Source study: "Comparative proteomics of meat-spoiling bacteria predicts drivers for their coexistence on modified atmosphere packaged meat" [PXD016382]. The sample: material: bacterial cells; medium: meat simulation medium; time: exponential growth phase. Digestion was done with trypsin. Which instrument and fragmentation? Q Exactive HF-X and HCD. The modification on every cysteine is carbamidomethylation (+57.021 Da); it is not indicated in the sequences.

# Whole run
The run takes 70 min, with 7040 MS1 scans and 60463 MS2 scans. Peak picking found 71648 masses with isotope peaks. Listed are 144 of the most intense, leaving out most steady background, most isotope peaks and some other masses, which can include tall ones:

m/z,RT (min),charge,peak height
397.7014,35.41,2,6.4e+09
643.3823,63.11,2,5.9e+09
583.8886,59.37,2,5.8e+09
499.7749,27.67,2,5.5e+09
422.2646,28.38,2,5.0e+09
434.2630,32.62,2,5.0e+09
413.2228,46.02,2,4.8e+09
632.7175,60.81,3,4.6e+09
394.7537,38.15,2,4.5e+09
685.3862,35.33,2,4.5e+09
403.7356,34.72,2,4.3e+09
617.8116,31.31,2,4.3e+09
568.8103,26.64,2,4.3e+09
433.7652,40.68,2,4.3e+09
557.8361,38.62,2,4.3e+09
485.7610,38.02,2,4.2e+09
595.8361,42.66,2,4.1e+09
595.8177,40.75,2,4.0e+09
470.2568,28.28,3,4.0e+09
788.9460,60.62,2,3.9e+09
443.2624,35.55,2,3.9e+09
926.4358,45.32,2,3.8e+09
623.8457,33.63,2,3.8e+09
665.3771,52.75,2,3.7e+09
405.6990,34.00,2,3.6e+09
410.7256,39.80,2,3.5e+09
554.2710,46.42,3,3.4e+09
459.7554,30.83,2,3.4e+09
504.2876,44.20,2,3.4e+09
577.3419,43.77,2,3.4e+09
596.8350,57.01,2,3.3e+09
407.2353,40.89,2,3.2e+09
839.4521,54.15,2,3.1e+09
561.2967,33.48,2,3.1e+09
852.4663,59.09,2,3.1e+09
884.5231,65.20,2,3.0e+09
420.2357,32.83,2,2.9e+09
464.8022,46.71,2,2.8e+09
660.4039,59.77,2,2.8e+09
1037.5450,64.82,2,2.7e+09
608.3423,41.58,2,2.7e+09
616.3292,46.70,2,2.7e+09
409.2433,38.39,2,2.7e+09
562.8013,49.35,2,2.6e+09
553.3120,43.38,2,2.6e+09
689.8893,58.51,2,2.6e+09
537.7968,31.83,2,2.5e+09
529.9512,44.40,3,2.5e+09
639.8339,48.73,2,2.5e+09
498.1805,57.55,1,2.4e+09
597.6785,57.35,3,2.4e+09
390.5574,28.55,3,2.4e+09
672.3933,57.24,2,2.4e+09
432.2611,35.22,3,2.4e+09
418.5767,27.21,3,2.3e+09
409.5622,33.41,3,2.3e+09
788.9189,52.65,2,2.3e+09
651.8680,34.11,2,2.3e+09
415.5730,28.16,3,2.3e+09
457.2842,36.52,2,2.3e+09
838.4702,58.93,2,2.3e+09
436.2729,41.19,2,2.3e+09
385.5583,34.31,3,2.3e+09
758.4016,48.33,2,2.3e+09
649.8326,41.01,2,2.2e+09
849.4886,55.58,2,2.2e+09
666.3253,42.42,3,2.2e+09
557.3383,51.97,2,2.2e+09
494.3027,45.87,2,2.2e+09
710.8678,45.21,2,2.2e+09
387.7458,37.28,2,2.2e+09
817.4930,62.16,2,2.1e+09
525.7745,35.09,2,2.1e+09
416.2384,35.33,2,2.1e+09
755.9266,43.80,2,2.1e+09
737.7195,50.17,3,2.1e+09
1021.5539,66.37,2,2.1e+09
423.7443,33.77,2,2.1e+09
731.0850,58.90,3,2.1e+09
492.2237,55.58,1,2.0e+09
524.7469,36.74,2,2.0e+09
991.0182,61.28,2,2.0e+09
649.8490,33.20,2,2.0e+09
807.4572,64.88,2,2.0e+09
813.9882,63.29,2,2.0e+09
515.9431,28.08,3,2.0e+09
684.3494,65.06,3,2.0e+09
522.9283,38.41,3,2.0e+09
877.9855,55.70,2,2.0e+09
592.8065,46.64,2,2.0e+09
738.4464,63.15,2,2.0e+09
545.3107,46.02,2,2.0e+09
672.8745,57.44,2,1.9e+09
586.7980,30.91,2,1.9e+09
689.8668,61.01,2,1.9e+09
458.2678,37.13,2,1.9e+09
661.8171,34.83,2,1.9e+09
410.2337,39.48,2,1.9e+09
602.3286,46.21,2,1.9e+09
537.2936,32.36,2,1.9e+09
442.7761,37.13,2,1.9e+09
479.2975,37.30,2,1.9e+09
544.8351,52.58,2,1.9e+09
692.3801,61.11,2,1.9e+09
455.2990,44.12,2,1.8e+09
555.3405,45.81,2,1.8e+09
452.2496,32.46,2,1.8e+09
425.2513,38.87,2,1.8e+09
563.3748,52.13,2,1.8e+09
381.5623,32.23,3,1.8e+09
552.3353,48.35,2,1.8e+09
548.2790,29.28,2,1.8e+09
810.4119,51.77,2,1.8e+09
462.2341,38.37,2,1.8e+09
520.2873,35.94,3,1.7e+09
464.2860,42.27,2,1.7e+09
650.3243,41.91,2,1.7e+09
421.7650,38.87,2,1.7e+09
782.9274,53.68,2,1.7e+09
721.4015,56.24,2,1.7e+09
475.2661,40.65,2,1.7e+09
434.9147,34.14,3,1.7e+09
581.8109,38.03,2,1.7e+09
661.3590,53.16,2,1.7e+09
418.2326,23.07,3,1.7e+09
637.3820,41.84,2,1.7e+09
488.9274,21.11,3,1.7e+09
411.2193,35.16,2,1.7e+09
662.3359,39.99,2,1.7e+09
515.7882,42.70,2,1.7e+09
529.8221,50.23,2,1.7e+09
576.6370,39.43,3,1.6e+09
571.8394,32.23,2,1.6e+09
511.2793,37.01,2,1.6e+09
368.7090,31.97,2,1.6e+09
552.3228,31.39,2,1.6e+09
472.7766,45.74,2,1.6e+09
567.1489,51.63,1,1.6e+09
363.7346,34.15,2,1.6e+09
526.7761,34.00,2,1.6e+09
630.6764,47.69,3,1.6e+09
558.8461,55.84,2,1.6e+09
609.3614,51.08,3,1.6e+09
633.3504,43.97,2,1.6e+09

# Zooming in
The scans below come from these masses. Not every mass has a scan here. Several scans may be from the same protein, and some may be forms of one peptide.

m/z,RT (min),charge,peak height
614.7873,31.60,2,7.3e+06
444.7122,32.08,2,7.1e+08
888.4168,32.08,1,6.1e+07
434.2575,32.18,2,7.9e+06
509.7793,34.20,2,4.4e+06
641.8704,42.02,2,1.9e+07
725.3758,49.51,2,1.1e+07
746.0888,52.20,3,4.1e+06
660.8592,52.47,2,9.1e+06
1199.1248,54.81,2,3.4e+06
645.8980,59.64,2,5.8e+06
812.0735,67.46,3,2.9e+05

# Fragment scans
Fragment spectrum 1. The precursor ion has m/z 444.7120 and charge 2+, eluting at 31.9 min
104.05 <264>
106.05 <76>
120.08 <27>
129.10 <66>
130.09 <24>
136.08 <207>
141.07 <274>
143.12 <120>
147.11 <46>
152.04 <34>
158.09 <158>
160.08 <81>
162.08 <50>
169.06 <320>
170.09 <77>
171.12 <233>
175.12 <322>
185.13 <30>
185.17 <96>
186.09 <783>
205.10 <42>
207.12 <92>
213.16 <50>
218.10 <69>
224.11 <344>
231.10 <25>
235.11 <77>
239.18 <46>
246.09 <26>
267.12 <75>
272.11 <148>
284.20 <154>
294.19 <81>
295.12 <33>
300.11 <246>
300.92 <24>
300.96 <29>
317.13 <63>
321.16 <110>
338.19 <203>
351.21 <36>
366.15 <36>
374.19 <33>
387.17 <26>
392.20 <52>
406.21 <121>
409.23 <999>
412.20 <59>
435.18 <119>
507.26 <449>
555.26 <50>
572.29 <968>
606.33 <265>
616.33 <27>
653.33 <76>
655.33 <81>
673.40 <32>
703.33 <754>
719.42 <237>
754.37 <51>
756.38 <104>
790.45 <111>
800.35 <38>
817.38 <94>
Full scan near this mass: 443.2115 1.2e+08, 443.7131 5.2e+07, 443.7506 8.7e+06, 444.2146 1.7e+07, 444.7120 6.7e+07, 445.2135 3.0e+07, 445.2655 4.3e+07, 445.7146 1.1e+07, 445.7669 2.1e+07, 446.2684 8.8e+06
Fragment assignments: immonium M 104.05, immonium Y 136.08, a2 158.09, b2-NH3 169.06, y1 175.12, b2 186.09, int NM-CO 218.10, int NM 246.09, int MY-CO 267.12, int MY 295.12, b3-NH3 300.11, b3 317.13, y2-NH3 321.16, y2 338.19, int MYA 366.15, y3-NH3 392.20, y3 409.23, y4-NH3 555.26, y4 572.29, y5 703.33, y6-NH3 800.35, y6 817.38
Match: ANMYAYR
Probability correct: 99%
Protein: Large ribosomal subunit protein bL20 (rplT, A0A1D2LY64)

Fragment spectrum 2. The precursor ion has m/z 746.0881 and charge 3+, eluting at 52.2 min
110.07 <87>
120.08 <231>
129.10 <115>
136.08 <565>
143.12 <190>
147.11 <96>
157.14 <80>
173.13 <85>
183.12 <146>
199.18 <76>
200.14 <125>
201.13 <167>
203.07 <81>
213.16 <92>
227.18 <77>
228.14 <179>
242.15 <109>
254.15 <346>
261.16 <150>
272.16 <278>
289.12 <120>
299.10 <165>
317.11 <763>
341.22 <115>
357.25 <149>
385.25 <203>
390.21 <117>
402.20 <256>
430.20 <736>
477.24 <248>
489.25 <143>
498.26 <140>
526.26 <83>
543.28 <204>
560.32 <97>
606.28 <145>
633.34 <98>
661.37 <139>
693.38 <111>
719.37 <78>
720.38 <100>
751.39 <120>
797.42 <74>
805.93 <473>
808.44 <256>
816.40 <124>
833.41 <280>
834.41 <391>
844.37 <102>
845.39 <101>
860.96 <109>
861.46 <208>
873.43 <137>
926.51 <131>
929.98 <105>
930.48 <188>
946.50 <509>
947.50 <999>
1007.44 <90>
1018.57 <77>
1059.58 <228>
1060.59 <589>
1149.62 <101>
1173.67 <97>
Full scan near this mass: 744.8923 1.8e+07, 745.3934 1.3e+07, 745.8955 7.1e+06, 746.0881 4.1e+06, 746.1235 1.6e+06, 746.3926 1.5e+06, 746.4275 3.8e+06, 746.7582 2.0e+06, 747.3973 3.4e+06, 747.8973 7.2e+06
Fragment assignments: immonium H 110.07, immonium F 120.08, a2 173.13, b2-H2O 183.12, b2 201.13, int GIG 228.14, int IGA 242.15, b3-H2O 254.15, b3 272.16, a4 357.25, b4 385.25, y4 390.21, y6 560.32, y7 661.37, y13++ 693.38, y15-NH3++ 797.42, y15++ 805.93, y8 808.44, y16-H2O++ 860.96, y16-NH3++ 861.46, y17++ 926.51, y19++ 1018.57, y11 1149.62
Match: ISAILQPQHVNQVFTGIGASR
Probability correct: 99%
Protein: 2-dehydro-3-deoxy-phosphogluconate aldolase (dgaF, A0A1D2LSL6)

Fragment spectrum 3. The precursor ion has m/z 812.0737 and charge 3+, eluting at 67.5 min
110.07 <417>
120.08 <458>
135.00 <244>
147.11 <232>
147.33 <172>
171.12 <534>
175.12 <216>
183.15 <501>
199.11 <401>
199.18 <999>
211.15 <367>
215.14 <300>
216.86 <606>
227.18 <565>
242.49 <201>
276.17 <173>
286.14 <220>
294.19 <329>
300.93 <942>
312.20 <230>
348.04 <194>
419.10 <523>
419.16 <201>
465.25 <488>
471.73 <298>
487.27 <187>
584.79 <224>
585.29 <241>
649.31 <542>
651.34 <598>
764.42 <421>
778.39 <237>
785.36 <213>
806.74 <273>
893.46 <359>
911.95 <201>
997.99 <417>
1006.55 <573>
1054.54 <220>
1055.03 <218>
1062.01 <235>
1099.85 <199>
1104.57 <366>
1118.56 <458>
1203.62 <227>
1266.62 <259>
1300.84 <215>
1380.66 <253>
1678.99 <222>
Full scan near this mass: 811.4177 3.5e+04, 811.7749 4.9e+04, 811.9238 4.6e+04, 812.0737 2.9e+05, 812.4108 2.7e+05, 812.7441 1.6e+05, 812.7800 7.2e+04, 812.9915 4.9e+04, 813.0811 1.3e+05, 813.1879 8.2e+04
Fragment assignments: immonium H 110.07, immonium F 120.08, y1 147.11, a2 171.12, b2 199.11, y2-H2O 276.17, y2 294.19, b3 312.20, y4 465.25, b10++ 584.79, b10++ isotope 585.29, b11++ 649.31, y5 651.34, y6 764.42, y19+++ 778.39, y7 893.46, y8 1006.55, b9 1054.54, y17++ 1062.01, y18++ 1118.56, y10 1266.62
Match: TPLEYAEHINEMLEIWGNFK
Probability correct: 99%
Protein: Polyketide cyclase (CNY62_03600, A0A291BWF3)

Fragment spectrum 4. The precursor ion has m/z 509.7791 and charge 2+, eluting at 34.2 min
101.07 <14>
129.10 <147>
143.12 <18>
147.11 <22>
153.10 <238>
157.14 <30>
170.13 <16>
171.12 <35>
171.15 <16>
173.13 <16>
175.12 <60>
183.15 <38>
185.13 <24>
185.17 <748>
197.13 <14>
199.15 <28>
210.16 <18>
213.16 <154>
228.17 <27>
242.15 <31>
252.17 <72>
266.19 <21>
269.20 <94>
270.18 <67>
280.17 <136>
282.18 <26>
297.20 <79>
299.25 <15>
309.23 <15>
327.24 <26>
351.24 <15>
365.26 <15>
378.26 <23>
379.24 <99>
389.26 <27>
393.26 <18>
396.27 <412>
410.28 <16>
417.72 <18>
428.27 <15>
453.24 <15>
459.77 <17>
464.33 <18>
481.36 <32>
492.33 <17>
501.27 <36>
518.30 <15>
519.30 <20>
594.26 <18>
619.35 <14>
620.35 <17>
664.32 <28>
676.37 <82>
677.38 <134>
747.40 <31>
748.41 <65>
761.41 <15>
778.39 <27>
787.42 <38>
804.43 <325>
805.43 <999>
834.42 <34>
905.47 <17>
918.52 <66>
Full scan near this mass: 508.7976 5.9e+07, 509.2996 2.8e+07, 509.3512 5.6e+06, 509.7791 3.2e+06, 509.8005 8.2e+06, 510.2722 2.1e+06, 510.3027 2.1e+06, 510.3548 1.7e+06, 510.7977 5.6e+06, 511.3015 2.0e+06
Fragment assignments: y1-H2O 129.10, y1 147.11, a2 157.14, b2 185.13, b3 242.15, y7++ 417.72, y8++ 453.24, prec-NH3++ 501.27, y5 664.32, y7 834.42, y8 905.47
Match: LAGIDMN[+0.9840]RK
Probability correct: 45%
Protein: Large ribosomal subunit protein bL20 (rplT, A0A1D2LY64), if the peptide is right

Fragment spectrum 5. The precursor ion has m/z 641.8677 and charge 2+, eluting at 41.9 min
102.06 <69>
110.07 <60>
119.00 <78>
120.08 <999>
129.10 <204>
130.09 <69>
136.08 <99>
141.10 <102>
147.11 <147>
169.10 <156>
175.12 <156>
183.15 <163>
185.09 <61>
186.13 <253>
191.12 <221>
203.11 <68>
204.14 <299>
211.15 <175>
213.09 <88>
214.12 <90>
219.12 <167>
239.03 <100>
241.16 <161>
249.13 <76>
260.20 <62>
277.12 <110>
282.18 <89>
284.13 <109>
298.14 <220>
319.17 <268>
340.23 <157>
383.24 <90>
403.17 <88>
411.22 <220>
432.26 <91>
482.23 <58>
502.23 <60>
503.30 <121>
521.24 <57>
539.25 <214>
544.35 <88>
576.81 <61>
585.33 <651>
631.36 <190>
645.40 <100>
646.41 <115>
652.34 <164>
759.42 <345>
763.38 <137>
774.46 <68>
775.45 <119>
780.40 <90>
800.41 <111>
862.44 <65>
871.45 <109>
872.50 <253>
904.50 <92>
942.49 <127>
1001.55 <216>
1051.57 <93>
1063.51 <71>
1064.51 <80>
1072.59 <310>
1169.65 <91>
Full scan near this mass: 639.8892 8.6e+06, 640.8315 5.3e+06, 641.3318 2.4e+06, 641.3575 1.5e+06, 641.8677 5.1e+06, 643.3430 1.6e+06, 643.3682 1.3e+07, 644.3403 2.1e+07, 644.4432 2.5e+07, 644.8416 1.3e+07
Fragment assignments: immonium E 102.06, y1 175.12, a2 183.15, b2 211.15, b3 282.18, int PAE 298.14, y4 432.26, y5 503.30, y11-NH3++ 576.81, y11++ 585.33, y6 631.36, y7 759.42, y8 872.50, y9 1001.55, y10 1072.59, y11 1169.65
Match: LPAEIQQASGIR
Probability correct: 99%
Protein: Hydrolase (BTBSAS_300013, A0A1D2KFI1)

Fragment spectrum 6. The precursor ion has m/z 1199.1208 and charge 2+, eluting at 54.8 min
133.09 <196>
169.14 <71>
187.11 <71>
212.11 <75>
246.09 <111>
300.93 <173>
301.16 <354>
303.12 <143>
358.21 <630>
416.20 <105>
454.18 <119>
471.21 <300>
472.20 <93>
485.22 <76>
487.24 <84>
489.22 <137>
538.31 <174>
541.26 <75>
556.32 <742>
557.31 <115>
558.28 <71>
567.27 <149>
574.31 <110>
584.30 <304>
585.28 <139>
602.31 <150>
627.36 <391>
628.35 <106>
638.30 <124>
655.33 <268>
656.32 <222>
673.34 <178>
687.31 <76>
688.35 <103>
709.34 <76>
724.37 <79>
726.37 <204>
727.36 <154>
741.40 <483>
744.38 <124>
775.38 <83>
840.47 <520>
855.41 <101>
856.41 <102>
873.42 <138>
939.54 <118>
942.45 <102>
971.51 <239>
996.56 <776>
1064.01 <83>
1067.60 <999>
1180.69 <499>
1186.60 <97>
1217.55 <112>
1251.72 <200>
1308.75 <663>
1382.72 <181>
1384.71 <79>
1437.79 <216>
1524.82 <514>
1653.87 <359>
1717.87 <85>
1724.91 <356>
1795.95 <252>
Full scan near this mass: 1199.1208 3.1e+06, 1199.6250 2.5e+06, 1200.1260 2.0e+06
Fragment assignments: b2 187.11, int PN 212.11, int NM 246.09, b3 301.16, int NMG 303.12, y3 358.21, int NMGL 416.20, b5-H2O 471.21, b5 489.22, y5-H2O 538.31, y5 556.32, a6 574.31, b6-H2O 584.30, b6-NH3 585.28, b6 602.31, y6 627.36, b7-H2O 655.33, b7-NH3 656.32, b7 673.34, b8-H2O 726.37, b8-NH3 727.36, y7 741.40, b8 744.38, y8 840.47, b9-H2O 855.41, b9-NH3 856.41, b9 873.42, y9 939.54, b10-H2O 942.45, y10 996.56, y11 1067.60, y12 1180.69, b13 1217.55, y13 1251.72, y14 1308.75, y15 1437.79, y16 1524.82, y17 1653.87, y18 1724.91, y19 1795.95
Match: SVNMGLAAESEGAIAGVVNAPTPNK
Probability correct: 99%
Protein: Hydrolase (BTBSAS_300013, A0A1D2KFI1)

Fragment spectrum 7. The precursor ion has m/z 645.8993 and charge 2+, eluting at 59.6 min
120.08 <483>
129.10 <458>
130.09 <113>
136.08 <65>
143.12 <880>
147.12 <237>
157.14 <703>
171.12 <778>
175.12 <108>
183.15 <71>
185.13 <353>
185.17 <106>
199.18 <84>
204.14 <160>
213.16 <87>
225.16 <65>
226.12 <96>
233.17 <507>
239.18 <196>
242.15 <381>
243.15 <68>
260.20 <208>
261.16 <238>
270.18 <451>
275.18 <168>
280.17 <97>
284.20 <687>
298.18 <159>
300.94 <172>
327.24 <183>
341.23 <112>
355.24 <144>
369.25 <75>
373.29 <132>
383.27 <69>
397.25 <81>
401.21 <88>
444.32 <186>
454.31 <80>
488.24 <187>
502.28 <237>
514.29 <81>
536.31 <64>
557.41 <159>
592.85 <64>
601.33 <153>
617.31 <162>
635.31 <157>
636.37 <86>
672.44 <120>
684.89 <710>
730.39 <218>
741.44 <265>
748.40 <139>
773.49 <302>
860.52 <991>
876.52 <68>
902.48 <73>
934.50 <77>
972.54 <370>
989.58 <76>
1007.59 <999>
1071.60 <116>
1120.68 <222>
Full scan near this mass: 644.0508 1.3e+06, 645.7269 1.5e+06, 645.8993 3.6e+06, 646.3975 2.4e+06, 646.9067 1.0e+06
Fragment assignments: immonium F 120.08, y1-H2O 129.10, y1-NH3 130.09, a2 143.12, y1 147.12, int IA-CO 157.14, b2 171.12, int IA 185.13, int IF-CO 233.17, y2 260.20, int IF 261.16, b3 284.20, y3 373.29, int TDIA 401.21, y4 444.32, y5 557.41, y6 672.44, y7 773.49, y8 860.52, y9-H2O 989.58, y9 1007.59, y10 1120.68
Match: GIIFSTDIAIIK
Probability correct: 99%
Protein: Hydrolase (BTBSAS_300013, A0A1D2KFI1)

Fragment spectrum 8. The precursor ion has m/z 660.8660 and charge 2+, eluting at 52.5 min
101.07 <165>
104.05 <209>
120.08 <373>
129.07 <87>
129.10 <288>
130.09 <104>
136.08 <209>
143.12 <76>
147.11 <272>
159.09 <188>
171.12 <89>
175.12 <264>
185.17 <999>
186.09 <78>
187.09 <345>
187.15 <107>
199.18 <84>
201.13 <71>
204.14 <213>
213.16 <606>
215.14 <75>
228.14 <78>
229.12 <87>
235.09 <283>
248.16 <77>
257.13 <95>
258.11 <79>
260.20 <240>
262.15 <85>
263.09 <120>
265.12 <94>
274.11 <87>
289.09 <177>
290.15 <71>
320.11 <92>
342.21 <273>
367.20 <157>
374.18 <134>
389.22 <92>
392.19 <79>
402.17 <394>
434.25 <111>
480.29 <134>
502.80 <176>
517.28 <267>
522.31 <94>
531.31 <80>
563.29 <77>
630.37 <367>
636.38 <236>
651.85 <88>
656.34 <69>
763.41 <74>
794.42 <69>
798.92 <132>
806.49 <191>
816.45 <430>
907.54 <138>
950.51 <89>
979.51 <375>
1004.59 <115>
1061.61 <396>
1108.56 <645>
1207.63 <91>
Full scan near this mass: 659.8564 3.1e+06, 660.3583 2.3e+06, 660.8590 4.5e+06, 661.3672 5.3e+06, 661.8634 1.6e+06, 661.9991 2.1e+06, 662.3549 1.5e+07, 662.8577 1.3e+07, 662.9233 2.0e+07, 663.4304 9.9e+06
Fragment assignments: immonium Q 101.07, immonium Y 136.08, immonium W 159.09, y1 175.12, a2 185.17, int VE-CO 201.13, b2 213.16, int QV 228.14, int VE 229.12, y2 290.15, b3 342.21, int VEY-H2O 374.18, y3 389.22, int VEY 392.19, y4 517.28, y5 630.37, prec-H2O++ 651.85, y6 816.45, y7 979.51, y8 1108.56, y9 1207.63
Match: IVEYWIQVDR
Probability correct: 90%
Protein: Polyketide cyclase (CNY62_03600, A0A291BWF3)

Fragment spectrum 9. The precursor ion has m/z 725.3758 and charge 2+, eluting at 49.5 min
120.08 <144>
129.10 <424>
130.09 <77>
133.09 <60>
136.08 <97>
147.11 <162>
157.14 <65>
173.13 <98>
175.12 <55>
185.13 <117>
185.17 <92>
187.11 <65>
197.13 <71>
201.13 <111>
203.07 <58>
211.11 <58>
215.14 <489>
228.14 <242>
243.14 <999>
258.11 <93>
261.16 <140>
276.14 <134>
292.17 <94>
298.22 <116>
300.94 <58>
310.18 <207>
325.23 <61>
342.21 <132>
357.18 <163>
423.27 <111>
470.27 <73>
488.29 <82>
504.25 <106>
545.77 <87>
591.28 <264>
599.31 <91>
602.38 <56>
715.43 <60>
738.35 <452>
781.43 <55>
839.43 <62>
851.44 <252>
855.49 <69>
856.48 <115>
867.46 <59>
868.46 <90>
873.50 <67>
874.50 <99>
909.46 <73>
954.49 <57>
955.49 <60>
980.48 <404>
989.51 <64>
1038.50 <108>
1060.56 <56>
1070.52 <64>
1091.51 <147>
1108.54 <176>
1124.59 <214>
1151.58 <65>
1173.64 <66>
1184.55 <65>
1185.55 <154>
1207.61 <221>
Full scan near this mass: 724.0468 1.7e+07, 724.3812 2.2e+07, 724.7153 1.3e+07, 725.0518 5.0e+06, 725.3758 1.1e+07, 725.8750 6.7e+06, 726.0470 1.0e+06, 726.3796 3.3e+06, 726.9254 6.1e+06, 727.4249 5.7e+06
Fragment assignments: immonium F 120.08, y1-H2O 129.10, y1-NH3 130.09, y1 147.11, a2 215.14, int VQ 228.14, b2 243.14, int QE 258.11, y2 261.16, b3 342.21, int EVQ 357.18, b4 470.27, y4 504.25, y9-H2O++ 545.77, y5 591.28, b5 599.31, y6 738.35, y7 851.44, y8 980.48, y9-NH3 1091.51, y9 1108.54, y10 1207.61
Match: IEVQEIFSNENK
Probability correct: 99%
Protein: Polyketide cyclase (CNY62_03600, A0A291BWF3)
Apparently also in the isolation window: KYPVLNASIDDSSDEIIYK, 3+, precursor 724.05. Ions: b2 292.17, y2 310.18, y3 423.27, b4 488.29, y7 867.46, b8 873.50, y8 954.49, y10 1184.55

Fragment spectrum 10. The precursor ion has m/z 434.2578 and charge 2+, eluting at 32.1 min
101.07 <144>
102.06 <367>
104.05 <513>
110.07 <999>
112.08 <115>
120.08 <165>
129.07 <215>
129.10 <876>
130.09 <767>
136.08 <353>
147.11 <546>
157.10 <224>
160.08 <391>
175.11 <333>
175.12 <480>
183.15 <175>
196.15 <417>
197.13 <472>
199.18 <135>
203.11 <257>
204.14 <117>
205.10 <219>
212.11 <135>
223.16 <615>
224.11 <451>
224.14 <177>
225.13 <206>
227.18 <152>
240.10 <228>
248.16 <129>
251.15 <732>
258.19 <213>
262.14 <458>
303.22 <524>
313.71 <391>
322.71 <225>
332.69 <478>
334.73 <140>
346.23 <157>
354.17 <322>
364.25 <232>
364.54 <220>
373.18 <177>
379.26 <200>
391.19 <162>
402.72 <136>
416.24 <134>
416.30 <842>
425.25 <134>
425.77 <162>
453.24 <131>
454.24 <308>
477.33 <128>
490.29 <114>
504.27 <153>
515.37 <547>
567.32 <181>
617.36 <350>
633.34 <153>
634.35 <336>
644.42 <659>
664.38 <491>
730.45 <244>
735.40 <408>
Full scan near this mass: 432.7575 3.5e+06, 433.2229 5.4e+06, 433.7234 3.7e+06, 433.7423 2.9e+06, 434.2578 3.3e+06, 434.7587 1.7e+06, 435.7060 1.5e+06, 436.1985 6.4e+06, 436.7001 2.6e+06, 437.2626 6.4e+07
Fragment assignments: immonium E 102.06, immonium H 110.07, y1-H2O 129.10, y1-NH3 130.09, y1 147.11, a2 223.16, b2 251.15, y2 262.14, b3-H2O 346.23, y3-H2O 373.18, y3 391.19, prec-H2O++ 425.25, b4 477.33, y4 504.27, y5 617.36, y6 730.45
Match: HLIIEDK
Probability correct: 99%
Protein: DUF218 domain-containing protein (CNY62_04020, A0A1D2LUT9)

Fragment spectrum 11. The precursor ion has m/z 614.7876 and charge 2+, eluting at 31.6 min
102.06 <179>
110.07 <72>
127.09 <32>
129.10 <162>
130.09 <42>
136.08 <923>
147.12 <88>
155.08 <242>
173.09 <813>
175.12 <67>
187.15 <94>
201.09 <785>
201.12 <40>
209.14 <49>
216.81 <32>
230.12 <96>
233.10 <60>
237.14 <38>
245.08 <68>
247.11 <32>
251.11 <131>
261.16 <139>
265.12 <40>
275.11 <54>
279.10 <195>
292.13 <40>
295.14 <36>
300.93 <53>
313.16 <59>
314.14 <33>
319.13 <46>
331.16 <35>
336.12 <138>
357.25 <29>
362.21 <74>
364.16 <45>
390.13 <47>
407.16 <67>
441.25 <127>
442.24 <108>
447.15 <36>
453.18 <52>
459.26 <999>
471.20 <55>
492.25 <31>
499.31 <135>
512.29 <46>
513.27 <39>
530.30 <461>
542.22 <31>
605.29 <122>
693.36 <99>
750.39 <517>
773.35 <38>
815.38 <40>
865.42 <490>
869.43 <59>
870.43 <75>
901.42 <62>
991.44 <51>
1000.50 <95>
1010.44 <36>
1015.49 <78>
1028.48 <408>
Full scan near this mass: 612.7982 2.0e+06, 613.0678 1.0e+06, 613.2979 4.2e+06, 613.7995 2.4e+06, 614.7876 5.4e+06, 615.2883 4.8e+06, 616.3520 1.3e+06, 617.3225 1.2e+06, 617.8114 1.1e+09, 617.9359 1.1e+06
Fragment assignments: immonium E 102.06, y1-H2O 129.10, y1-NH3 130.09, immonium Y 136.08, y1 147.12, a2 173.09, b2 201.09, int YD-CO 251.11, y2 261.16, int YD 279.10, int PTN 313.16, int YDG 336.12, y3 362.21, b3 364.16, int DGYA 407.16, y4-H2O 441.25, y4-NH3 442.24, y4 459.26, y5-H2O 512.29, y5-NH3 513.27, y5 530.30, y6 693.36, y7 750.39, y8 865.42, y9 1028.48
Match: AEYDGYAPTNK
Probability correct: 99%
Protein: Polyketide cyclase (CNY62_03600, A0A291BWF3)

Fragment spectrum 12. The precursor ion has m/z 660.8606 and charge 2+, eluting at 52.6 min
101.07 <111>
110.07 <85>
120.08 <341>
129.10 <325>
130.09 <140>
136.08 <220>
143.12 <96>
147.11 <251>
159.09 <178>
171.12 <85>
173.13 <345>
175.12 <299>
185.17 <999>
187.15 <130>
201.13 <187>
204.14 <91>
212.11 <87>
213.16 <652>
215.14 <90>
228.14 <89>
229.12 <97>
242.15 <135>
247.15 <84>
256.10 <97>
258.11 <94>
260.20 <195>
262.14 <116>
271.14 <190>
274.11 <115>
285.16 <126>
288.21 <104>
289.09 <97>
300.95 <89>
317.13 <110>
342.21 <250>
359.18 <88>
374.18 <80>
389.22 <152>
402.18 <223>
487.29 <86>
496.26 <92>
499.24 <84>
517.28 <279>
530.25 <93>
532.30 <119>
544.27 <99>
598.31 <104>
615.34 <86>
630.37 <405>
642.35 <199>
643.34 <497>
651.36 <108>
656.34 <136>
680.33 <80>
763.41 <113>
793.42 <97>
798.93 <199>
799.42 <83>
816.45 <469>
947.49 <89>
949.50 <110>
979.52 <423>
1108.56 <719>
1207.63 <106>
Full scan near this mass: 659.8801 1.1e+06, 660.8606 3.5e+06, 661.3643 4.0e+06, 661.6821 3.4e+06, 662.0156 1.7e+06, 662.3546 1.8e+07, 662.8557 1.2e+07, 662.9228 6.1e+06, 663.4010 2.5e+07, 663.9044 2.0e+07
Same precursor as scan 8 and at about the same time. Recurring here: that scan's y1, y3, y4, y5, y6, y7, y8 and y9.
Fragment assignments: immonium Q 101.07, immonium Y 136.08, immonium W 159.09, y1 175.12, a2 185.17, int VE-CO 201.13, b2 213.16, int QV 228.14, int VE 229.12, int IQ 242.15, b3 342.21, y3 389.22, y4 517.28, y5 630.37, y6-NH3 799.42, y6 816.45, y7 979.52, y8 1108.56, y9 1207.63
Match: IVEYWIQVDR
Probability correct: 99%
Protein: Polyketide cyclase (CNY62_03600, A0A291BWF3)

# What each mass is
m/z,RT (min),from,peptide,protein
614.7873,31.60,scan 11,AEYDGYAPTNK,Polyketide cyclase (A0A291BWF3)
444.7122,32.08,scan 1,ANMYAYR,rplT
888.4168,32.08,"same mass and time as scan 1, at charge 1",ANMYAYR,rplT
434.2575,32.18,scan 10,HLIIEDK,DUF218 domain-containing protein (A0A1D2LUT9)
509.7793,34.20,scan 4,LAGIDMN[+0.9840]RK (only a guess),"rplT, if the peptide is right"
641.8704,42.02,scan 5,LPAEIQQASGIR,Hydrolase (A0A1D2KFI1)
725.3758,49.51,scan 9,IEVQEIFSNENK,Polyketide cyclase (A0A291BWF3)
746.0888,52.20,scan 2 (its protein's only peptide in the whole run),ISAILQPQHVNQVFTGIGASR,dgaF (rests on one peptide)
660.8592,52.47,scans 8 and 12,IVEYWIQVDR,Polyketide cyclase (A0A291BWF3)
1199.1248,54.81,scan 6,SVNMGLAAESEGAIAGVVNAPTPNK,Hydrolase (A0A1D2KFI1)
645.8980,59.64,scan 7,GIIFSTDIAIIK,Hydrolase (A0A1D2KFI1)
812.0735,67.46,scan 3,TPLEYAEHINEMLEIWGNFK,Polyketide cyclase (A0A291BWF3)

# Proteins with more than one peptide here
- Scans 3, 8, 9, 11 and 12: 4 peptides of Polyketide cyclase (CNY62_03600, A0A291BWF3). These scans cover residues 74-105, 118-128 and 145-154 of its 166 residues.
- Scans 5, 6 and 7: 3 peptides of Hydrolase (BTBSAS_300013, A0A1D2KFI1). These scans cover residues 23-34, 42-53 and 98-122 of its 234 residues.